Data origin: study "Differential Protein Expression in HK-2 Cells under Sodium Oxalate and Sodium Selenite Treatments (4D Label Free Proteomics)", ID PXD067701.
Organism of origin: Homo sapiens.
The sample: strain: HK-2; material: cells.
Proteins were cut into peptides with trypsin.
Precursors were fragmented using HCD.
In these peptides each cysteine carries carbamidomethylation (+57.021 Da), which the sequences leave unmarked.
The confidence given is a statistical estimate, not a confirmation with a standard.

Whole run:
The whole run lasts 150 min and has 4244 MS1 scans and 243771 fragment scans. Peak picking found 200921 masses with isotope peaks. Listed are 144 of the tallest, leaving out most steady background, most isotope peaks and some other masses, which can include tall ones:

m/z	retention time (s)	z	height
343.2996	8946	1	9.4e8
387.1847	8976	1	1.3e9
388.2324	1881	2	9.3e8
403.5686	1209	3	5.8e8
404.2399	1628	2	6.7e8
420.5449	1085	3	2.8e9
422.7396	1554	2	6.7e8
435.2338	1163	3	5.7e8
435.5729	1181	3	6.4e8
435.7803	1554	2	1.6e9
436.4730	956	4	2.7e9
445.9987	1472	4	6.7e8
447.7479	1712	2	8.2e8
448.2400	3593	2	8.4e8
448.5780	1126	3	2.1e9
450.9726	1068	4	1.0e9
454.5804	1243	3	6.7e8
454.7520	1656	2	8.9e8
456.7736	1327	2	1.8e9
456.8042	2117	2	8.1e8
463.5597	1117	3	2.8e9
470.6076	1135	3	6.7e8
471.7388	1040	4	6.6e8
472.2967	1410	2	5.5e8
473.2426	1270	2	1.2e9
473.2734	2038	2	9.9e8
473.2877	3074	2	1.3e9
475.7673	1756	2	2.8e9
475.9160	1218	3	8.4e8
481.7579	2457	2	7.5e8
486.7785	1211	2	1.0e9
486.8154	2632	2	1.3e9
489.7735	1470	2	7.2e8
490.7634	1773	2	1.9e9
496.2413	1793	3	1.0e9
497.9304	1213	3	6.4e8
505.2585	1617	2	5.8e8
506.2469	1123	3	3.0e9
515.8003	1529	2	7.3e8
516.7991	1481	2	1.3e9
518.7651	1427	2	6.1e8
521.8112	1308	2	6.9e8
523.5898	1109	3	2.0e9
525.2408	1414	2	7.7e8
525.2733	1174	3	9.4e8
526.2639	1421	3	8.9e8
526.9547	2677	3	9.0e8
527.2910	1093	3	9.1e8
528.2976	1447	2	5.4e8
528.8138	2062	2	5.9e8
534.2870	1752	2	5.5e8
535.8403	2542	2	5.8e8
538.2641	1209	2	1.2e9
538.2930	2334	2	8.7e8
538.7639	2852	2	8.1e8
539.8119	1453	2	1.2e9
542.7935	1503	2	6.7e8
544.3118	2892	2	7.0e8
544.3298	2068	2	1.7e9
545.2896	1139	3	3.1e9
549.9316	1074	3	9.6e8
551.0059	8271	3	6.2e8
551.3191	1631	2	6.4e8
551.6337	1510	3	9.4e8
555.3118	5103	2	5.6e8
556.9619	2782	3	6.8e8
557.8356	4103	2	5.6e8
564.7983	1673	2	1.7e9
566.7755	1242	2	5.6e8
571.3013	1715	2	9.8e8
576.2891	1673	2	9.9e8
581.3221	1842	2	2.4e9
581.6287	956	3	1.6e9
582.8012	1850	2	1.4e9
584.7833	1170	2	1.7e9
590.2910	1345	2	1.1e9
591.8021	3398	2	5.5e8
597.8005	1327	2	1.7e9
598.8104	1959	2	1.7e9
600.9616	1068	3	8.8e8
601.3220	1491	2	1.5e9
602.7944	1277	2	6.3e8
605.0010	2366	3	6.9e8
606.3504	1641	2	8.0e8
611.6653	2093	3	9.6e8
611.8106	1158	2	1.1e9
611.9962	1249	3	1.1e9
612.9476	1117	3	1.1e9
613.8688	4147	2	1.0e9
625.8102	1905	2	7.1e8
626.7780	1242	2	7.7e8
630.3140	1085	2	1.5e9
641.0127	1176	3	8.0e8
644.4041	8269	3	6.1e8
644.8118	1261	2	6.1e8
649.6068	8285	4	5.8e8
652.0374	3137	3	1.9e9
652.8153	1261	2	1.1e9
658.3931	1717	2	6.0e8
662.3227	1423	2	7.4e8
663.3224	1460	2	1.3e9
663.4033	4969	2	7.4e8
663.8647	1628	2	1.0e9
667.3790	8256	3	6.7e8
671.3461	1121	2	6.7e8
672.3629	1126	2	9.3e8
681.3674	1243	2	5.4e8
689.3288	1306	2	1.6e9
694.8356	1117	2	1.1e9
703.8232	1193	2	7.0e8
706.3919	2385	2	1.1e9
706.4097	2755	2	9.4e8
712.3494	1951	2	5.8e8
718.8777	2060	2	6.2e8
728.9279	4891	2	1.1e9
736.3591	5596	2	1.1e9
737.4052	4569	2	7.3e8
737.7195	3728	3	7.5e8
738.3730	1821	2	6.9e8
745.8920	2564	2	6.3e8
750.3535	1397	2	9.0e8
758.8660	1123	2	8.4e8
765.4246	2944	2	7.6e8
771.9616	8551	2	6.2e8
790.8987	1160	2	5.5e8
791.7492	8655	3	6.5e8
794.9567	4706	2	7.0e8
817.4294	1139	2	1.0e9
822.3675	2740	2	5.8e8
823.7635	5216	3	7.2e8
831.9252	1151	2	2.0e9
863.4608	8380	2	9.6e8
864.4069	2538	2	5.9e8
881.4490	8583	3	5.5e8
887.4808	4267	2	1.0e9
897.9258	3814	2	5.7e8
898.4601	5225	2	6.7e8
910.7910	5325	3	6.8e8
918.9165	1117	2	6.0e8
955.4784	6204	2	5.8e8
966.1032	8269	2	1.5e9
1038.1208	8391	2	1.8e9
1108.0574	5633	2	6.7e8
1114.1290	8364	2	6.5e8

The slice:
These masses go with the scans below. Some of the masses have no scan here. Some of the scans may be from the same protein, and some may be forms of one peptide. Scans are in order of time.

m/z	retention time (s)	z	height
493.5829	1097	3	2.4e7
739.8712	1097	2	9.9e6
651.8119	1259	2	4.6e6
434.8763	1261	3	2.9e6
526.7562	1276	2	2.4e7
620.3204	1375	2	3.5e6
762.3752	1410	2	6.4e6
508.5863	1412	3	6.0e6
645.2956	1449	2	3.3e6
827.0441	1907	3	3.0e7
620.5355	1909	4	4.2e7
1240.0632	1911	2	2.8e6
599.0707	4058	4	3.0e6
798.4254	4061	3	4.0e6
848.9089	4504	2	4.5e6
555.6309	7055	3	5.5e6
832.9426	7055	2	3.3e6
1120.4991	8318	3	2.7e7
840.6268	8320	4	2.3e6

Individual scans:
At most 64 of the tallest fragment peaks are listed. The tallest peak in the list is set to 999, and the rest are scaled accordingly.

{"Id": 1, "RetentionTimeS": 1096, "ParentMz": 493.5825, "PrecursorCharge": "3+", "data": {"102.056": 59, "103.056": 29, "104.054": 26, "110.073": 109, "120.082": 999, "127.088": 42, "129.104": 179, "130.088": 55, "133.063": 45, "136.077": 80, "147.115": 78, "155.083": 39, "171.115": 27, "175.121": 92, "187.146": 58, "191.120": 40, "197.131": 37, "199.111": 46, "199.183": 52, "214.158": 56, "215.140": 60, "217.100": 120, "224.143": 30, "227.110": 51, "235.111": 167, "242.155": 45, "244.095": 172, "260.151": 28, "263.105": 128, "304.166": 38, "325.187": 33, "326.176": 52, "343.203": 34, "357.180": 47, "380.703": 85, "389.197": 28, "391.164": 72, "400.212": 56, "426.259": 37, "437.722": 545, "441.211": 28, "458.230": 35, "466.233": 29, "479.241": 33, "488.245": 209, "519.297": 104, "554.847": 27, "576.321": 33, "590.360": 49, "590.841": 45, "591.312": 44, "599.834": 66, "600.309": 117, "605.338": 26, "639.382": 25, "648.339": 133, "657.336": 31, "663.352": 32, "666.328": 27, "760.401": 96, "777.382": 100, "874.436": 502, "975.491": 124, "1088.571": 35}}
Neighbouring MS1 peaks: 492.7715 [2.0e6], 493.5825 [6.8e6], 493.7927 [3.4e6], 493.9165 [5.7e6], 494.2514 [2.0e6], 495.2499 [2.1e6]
First choice: FDQLTPEESKER (secure)
Source protein: Calumenin (CALU, O43852)
Fragment assignments: {"102.056": "Imm-E", "120.082": "Imm-F", "171.115": "internal TP-CO", "175.121": "y1", "187.146": "internal LT-CO", "197.131": "internal LT-H2O", "199.111": "internal TP", "214.158": "internal QL-CO", "215.140": "internal LT", "235.111": "a2", "242.155": "internal QL", "244.095": "internal DQ", "260.151": "y4 2+", "263.105": "b2", "304.166": "y2", "343.203": "internal QLT", "357.180": "internal DQL", "389.197": "y6 2+", "391.164": "b3", "437.722": "y7 2+", "458.230": "internal DQLT", "479.241": "y8-H2O 2+", "488.245": "y8 2+", "519.297": "y4", "600.309": "y10-NH3 2+", "648.339": "y5", "657.336": "y11-H2O 2+", "666.328": "y11 2+", "777.382": "y6", "874.436": "y7", "975.491": "y8", "1088.571": "y9"}

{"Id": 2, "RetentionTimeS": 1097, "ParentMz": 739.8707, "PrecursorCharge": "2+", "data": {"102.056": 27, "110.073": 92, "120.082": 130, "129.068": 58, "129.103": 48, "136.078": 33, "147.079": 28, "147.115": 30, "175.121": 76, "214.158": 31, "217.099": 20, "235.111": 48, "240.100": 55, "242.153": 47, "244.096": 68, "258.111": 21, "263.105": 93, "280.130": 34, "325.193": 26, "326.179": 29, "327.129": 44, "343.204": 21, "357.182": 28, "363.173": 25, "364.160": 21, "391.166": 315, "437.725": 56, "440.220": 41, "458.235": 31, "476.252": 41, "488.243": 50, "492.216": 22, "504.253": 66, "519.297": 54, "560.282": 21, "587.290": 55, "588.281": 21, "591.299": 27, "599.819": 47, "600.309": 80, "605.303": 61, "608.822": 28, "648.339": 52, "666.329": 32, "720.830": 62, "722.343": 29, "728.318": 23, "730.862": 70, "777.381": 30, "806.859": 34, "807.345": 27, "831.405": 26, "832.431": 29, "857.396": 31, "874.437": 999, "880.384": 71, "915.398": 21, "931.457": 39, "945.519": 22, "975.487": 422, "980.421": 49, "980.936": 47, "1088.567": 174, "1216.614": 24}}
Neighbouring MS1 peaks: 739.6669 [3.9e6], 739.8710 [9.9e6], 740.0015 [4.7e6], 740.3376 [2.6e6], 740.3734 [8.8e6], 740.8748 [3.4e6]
Same neutral mass as scan 1, in a different charge state and at about the same time. Shared peaks include that scan's y5, y6, y7, y7 2+, y8, y8 2+, y9 and y11 2+.
First choice: FDQLTPEESKER (secure)
Source protein: Calumenin (CALU, O43852)
Fragment assignments: {"102.056": "Imm-E", "120.082": "Imm-F", "175.121": "y1", "214.158": "internal QL-CO", "235.111": "a2", "242.153": "internal QL", "244.096": "internal DQ", "263.105": "b2", "325.193": "internal QLT-H2O", "343.204": "internal QLT", "357.182": "internal DQL", "363.173": "a3", "391.166": "b3", "437.725": "y7 2+", "488.243": "y8 2+", "504.253": "b4", "519.297": "y4", "587.290": "b5-H2O", "588.281": "b10 2+", "599.819": "y10-H2O 2+", "600.309": "y10-NH3 2+", "605.303": "b5", "608.822": "y10 2+", "648.339": "y5", "666.329": "y11 2+", "730.862": "prec-H2O 2+", "777.381": "y6", "831.405": "b7", "857.396": "y7-NH3", "874.437": "y7", "975.487": "y8", "1088.567": "y9", "1216.614": "y10"}

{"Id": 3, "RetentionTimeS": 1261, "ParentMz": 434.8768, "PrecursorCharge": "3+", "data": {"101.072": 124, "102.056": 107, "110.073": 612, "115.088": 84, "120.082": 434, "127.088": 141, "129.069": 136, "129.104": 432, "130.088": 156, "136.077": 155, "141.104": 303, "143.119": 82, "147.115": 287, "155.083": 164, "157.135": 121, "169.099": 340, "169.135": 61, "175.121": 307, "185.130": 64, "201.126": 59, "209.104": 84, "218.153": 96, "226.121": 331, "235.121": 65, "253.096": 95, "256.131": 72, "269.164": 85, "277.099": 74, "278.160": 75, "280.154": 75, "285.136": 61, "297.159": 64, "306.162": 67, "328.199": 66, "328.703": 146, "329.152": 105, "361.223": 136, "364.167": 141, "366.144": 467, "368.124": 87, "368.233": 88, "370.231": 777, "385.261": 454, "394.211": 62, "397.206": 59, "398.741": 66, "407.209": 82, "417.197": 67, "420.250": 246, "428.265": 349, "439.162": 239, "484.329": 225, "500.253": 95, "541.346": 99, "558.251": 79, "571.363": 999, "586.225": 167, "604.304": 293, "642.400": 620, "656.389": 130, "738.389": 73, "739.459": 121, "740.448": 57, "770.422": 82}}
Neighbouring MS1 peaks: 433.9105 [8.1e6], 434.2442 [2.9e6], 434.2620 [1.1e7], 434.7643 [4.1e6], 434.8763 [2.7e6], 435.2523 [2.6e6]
First choice: DHDAFLGAEEAK (probable)
Source protein: Calumenin (CALU, O43852)
Fragment assignments: {"102.056": "Imm-E", "110.073": "Imm-H", "120.082": "Imm-F", "129.104": "y1-H2O", "130.088": "y1-NH3", "147.115": "y1", "201.126": "y2-NH3", "218.153": "y2", "253.096": "b2", "368.124": "b3", "439.162": "b4", "604.304": "y6"}

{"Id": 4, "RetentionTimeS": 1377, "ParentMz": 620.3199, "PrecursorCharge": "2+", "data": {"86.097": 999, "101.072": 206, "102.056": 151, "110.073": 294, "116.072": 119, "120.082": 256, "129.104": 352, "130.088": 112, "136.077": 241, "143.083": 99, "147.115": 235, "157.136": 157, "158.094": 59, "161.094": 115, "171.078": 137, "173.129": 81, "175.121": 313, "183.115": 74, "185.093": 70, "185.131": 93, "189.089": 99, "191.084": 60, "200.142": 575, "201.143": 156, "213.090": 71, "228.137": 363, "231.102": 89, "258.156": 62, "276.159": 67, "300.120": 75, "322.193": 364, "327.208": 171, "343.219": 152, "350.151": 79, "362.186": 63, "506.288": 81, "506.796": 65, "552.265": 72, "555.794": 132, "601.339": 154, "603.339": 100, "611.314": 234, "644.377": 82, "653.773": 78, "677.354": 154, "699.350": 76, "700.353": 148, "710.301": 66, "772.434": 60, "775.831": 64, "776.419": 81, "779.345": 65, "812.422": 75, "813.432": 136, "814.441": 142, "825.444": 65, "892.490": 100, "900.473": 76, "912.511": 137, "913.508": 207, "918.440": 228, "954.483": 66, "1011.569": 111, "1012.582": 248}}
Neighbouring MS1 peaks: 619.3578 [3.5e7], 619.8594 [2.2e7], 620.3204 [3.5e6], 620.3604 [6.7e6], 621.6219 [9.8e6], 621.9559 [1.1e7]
First choice: EREQFVEFR (uncertain)
Source protein: Calumenin (CALU, O43852), if the peptide is right
Fragment assignments: {"101.072": "Imm-Q", "102.056": "a1", "120.082": "Imm-F", "158.094": "y1-NH3", "175.121": "y1", "258.156": "a2", "322.193": "y2", "555.794": "y8 2+", "611.314": "prec-H2O 2+", "825.444": "y6", "918.440": "b7", "954.483": "y7"}

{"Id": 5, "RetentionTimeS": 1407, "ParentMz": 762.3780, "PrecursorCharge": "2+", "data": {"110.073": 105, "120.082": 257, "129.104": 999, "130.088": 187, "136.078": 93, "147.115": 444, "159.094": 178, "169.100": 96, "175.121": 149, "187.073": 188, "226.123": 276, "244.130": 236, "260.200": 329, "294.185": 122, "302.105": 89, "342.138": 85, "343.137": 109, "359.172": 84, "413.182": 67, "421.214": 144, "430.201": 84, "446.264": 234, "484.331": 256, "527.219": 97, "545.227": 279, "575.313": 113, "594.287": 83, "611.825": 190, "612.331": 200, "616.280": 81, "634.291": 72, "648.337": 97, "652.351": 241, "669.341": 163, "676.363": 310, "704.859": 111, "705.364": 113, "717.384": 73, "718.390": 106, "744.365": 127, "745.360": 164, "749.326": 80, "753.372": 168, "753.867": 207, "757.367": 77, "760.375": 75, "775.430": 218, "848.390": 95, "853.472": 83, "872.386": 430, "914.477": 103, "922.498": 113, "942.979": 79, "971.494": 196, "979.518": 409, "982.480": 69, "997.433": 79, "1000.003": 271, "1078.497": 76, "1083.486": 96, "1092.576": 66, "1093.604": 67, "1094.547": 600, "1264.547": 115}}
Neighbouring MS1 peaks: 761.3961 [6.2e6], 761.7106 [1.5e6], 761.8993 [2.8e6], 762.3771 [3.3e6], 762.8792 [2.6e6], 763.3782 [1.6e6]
First choice: DADKDGFVTEGELK (secure)
Source protein: a variant or close relative of Calumenin (CALU, O43852)
Fragment assignments: {"120.082": "Imm-F", "129.104": "y1-H2O", "130.088": "y1-NH3", "147.115": "y1", "187.073": "b2", "244.130": "internal DK", "260.200": "y2", "302.105": "b3", "430.201": "b4", "446.264": "y4", "527.219": "b5-H2O", "545.227": "b5", "575.313": "y5", "611.825": "y11 2+", "612.331": "y11 2+ M+1", "669.341": "y12 2+", "676.363": "y6", "704.859": "y13 2+", "705.364": "y13 2+ M+1", "749.326": "b7", "753.372": "prec-H2O 2+", "753.867": "prec-NH3 2+", "775.430": "y7", "848.390": "b8", "922.498": "y8", "979.518": "y9", "1094.547": "y10", "1264.547": "b12"}

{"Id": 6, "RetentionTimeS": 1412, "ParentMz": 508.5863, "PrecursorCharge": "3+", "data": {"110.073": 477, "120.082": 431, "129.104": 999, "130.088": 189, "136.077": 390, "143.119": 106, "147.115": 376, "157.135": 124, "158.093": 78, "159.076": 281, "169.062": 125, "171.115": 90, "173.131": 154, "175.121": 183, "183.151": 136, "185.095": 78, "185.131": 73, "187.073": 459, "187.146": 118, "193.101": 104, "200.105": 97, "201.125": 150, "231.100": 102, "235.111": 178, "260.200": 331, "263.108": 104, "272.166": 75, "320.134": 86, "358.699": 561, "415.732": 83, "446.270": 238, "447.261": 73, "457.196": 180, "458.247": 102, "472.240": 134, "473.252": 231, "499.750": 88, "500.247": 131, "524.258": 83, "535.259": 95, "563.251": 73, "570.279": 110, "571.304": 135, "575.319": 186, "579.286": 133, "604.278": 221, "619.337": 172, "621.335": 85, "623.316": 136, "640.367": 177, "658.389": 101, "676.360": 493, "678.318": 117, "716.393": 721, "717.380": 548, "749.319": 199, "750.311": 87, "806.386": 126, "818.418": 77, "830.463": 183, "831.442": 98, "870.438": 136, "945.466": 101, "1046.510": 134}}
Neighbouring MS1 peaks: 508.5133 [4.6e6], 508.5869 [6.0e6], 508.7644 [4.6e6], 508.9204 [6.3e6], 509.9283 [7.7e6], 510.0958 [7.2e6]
The same neutral mass as scan 5, at another charge and at about the same time. Recurring here: that scan's b2, b7, y1, y2, y4 and y6.
First choice: DADKDGFVTEGELK (probable)
Source protein: a variant or close relative of Calumenin (CALU, O43852)
Fragment assignments: {"120.082": "Imm-F", "129.104": "y1-H2O", "130.088": "y1-NH3", "147.115": "y1", "159.076": "a2", "169.062": "b2-H2O", "187.073": "b2", "260.200": "y2", "446.270": "y4", "676.360": "y6", "749.319": "b7"}

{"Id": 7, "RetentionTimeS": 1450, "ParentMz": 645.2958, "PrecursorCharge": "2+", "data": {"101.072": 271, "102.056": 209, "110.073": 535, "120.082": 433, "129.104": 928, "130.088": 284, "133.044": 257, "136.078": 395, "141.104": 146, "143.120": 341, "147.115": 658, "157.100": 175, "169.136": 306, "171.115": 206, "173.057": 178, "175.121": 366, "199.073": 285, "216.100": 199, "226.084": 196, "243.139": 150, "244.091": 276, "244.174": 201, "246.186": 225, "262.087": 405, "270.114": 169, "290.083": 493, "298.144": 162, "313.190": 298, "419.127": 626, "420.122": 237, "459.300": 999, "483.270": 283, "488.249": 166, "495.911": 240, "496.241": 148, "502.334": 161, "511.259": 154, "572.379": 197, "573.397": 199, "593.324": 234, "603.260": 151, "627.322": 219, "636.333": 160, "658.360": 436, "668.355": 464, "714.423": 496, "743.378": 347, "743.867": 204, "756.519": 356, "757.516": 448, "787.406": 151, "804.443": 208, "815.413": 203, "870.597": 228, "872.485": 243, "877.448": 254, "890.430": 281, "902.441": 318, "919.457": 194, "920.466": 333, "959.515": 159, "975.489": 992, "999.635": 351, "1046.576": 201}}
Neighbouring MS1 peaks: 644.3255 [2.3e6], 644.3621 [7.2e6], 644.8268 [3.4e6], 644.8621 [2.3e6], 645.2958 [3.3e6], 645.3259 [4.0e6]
First choice: DGNTDEPEWVK (probable)
Source protein: Calumenin (CALU, O43852)
Fragment assignments: {"102.056": "Imm-E", "129.104": "y1-H2O", "130.088": "y1-NH3", "147.115": "y1", "173.057": "b2", "246.186": "y2", "658.360": "y5", "787.406": "y6", "902.441": "y7"}

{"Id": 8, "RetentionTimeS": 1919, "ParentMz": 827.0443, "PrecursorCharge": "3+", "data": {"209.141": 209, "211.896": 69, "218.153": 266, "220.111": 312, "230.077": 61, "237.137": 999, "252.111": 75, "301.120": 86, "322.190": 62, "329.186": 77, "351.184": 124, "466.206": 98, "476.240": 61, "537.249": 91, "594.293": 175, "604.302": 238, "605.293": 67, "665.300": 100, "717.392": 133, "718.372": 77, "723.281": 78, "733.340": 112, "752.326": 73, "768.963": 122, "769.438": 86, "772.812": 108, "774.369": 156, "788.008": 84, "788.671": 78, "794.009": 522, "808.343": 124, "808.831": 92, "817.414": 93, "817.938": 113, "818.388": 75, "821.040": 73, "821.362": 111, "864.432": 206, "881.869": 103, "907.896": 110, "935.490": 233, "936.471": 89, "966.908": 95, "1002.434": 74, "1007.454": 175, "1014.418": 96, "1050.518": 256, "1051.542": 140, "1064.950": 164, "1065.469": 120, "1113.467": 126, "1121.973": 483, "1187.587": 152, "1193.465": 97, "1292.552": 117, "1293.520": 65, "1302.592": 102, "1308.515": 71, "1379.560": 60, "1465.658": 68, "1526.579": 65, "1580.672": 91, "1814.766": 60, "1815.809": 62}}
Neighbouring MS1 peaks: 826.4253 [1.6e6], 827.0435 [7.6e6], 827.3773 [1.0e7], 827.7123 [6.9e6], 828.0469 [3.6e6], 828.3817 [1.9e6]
First choice: VHNDAQSFDYDHDAFLGAEEAK (secure)
Source protein: Calumenin (CALU, O43852)
Fragment assignments: {"209.141": "a2", "218.153": "y2", "230.077": "internal ND", "237.137": "b2", "252.111": "internal HN", "329.186": "y3-H2O", "351.184": "b3", "466.206": "b4", "476.240": "y4", "537.249": "b5", "594.293": "y11 2+", "604.302": "y6", "665.300": "b6", "717.392": "y7", "733.340": "y13 2+", "752.326": "b7", "772.812": "b13 2+", "794.009": "y21 3+", "808.343": "b14 2+", "821.040": "prec-H2O 3+", "821.362": "prec-NH3 3+", "864.432": "y8", "881.869": "b15 2+", "907.896": "y16 2+", "935.490": "y9", "966.908": "b17 2+", "1002.434": "b18 2+", "1007.454": "y18 2+", "1014.418": "b9", "1050.518": "y10", "1064.950": "y19 2+", "1113.467": "y20-NH3 2+", "1121.973": "y20 2+", "1187.587": "y11", "1292.552": "b11", "1302.592": "y12", "1465.658": "y13", "1526.579": "b13-H2O", "1580.672": "y14", "1814.766": "y16"}

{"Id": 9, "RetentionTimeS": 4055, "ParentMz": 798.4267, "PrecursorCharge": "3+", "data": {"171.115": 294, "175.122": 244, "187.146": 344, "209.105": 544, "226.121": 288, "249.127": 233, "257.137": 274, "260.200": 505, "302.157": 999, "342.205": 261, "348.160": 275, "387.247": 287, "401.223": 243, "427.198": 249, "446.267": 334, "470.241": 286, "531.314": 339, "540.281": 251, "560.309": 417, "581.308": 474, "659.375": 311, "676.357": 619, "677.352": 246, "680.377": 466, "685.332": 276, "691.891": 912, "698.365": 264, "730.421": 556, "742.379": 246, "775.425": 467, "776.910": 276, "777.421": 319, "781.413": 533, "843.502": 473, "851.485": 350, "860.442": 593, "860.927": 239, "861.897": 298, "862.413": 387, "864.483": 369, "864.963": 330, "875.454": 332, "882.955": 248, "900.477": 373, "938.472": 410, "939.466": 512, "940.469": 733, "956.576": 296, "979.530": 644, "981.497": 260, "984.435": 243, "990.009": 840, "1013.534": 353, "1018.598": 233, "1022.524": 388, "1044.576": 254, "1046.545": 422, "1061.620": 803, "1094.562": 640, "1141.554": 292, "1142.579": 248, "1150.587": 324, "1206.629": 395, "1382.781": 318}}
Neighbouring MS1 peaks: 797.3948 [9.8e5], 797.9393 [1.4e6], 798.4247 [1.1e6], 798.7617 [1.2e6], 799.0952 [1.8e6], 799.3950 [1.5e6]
Relative to scan 5, the neutral mass is about 869.52 Da heavier. The peaks in common include scan 5's y2, y4, y6, y7, y9 and y10.
First choice: LGMIVDKIDADKDGFVTEGELK (probable)
Source protein: a variant or close relative of Calumenin (CALU, O43852)
Fragment assignments: {"171.115": "b2", "260.200": "y2", "302.157": "b3", "401.223": "internal GMIV", "446.267": "y4", "676.357": "y6", "775.425": "y7", "882.955": "y16 2+", "940.469": "y17 2+", "979.530": "y9", "981.497": "y18-NH3 2+", "990.009": "y18 2+", "1046.545": "y19 2+", "1094.562": "y10"}

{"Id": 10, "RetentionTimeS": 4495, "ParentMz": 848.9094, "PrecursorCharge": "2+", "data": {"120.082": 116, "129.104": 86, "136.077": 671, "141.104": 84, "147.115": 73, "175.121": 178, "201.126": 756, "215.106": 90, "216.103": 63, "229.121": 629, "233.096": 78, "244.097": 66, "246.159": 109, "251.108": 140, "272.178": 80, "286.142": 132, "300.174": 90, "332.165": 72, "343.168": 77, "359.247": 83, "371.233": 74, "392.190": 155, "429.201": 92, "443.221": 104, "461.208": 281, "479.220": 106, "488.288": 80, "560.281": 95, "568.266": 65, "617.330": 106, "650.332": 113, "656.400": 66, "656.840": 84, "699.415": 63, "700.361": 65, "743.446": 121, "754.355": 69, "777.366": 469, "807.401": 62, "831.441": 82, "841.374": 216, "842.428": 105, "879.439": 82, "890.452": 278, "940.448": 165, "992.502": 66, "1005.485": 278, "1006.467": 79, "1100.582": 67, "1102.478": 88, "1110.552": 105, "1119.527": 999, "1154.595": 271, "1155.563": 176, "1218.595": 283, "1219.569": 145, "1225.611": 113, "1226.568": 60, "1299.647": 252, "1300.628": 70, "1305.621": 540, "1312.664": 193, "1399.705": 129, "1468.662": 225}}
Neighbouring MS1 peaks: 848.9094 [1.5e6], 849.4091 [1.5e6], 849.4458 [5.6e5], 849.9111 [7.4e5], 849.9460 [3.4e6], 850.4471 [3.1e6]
First choice: DLNEDGLVSWEEYK (probable)
Source protein: Calumenin (CALU, O43852)
Fragment assignments: {"129.104": "y1-H2O", "136.077": "Imm-Y", "147.115": "y1", "201.126": "a2", "229.121": "b2", "286.142": "internal DGL", "343.168": "b3", "568.266": "y4", "754.355": "y5", "841.374": "y6", "940.448": "y7", "1110.552": "y9", "1468.662": "y12"}

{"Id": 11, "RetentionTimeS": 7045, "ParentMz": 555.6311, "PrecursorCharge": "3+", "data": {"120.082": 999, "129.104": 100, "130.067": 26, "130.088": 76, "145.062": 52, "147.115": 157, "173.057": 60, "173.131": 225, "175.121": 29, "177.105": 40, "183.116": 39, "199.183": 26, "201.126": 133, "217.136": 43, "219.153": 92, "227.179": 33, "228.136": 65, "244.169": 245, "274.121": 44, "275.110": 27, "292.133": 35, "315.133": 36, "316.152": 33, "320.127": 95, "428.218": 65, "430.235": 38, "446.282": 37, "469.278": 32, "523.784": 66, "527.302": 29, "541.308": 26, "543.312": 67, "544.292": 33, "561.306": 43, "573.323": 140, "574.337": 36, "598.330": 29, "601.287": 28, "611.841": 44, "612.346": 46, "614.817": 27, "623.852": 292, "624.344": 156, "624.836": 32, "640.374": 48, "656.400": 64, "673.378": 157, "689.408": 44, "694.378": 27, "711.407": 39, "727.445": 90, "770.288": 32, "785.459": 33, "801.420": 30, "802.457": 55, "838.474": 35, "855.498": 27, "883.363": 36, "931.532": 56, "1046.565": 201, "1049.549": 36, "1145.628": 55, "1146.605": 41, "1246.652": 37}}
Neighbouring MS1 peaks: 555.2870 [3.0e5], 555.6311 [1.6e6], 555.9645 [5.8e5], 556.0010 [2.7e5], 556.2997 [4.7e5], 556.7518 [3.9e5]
First choice: DGFVTVDELKDWIK (secure)
Source protein: Calumenin (CALU, O43852)
Fragment assignments: {"120.082": "Imm-F", "129.104": "y1-H2O", "130.088": "y1-NH3", "145.062": "a2", "147.115": "y1", "173.057": "b2", "173.131": "internal VT-CO", "183.116": "internal VT-H2O", "201.126": "internal VT", "292.133": "a3", "316.152": "internal TVD", "320.127": "b3", "446.282": "y3", "523.784": "y8 2+", "544.292": "y4-NH3", "561.306": "y4", "573.323": "y9 2+", "601.287": "b11-H2O 2+", "623.852": "y10 2+", "673.378": "y11 2+", "689.408": "y5", "785.459": "y6-NH3", "931.532": "y7", "1046.565": "y8", "1145.628": "y9"}
Likely co-fragmented peptide: INEAIVAVQAIIADPK, charge 3, m/z 555.67; its peaks: b2 228.136, y2 244.169, b4 428.218, y4 430.235, b6 640.374, y6 656.400, b7 711.407, y7 727.445, y8 855.498

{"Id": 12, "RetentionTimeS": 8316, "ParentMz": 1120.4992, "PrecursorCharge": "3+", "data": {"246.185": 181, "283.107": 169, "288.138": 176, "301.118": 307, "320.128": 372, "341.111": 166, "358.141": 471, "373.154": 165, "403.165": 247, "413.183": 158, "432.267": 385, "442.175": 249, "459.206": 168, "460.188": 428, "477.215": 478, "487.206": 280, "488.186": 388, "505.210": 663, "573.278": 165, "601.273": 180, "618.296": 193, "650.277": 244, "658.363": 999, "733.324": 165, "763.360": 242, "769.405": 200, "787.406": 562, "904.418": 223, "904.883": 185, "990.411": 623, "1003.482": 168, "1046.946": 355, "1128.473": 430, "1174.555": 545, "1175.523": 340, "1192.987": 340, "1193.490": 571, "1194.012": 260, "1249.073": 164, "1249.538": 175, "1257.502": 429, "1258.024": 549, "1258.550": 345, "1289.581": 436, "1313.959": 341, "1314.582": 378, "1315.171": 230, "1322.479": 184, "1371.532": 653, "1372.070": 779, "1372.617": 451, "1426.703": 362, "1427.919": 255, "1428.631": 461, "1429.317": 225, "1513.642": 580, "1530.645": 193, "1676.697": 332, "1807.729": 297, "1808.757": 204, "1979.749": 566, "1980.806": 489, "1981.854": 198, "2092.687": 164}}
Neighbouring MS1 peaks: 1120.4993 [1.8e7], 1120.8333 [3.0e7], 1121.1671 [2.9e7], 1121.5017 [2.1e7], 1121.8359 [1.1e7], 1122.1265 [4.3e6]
Against scan 7, the neutral mass is about 2069.90 Da heavier. The peaks in common include that scan's y2, y5 and y6.
First choice: NADGFIDLEEYIGDMYSHDGNTDEPEWVK (secure)
Source protein: Calumenin (CALU, O43852)
Fragment assignments: {"246.185": "y2", "283.107": "b3-H2O", "301.118": "b3", "320.128": "internal DGF", "341.111": "b4-NH3", "358.141": "b4", "413.183": "internal PEW", "432.267": "y3", "477.215": "a5", "487.206": "b5-H2O", "488.186": "b5-NH3", "505.210": "b5", "601.273": "b6-NH3", "618.296": "b6", "658.363": "y5", "733.324": "b7", "769.405": "y6-H2O", "787.406": "y6", "990.411": "y17 2+", "1003.482": "y8", "1046.946": "y18 2+", "1128.473": "y19 2+", "1174.555": "y10", "1192.987": "y20 2+", "1193.490": "y20 2+ M+1", "1249.538": "b11-H2O", "1257.502": "y21 2+", "1289.581": "y11", "1513.642": "y13", "1676.697": "y14", "1807.729": "y15"}

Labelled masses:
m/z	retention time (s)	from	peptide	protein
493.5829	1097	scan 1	FDQLTPEESKER	CALU
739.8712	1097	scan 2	FDQLTPEESKER	CALU
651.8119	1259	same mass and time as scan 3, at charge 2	DHDAFLGAEEAK	CALU
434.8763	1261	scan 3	DHDAFLGAEEAK	CALU
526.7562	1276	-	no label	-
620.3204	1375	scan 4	EREQFVEFR (uncertain)	CALU, if the peptide is right
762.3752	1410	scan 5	DADKDGFVTEGELK	a variant or close relative of CALU
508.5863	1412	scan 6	DADKDGFVTEGELK	a variant or close relative of CALU
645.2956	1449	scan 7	DGNTDEPEWVK	CALU
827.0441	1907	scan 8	VHNDAQSFDYDHDAFLGAEEAK	CALU
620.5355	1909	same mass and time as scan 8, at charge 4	VHNDAQSFDYDHDAFLGAEEAK	CALU
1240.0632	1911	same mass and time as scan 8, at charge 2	VHNDAQSFDYDHDAFLGAEEAK	CALU
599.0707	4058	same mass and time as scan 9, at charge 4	LGMIVDKIDADKDGFVTEGELK	a variant or close relative of CALU
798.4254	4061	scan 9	LGMIVDKIDADKDGFVTEGELK	a variant or close relative of CALU
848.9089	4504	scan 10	DLNEDGLVSWEEYK	CALU
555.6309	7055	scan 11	DGFVTVDELKDWIK	CALU
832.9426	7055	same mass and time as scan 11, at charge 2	DGFVTVDELKDWIK	CALU
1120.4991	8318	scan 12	NADGFIDLEEYIGDMYSHDGNTDEPEWVK	CALU
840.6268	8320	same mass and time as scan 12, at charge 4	NADGFIDLEEYIGDMYSHDGNTDEPEWVK	CALU

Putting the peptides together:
- Scans 1, 2, 3, 5, 6, 7, 8, 9, 10, 11 and 12: 9 peptides of Calumenin (CALU, O43852) or of its close relatives. Scan 4 may belong here too.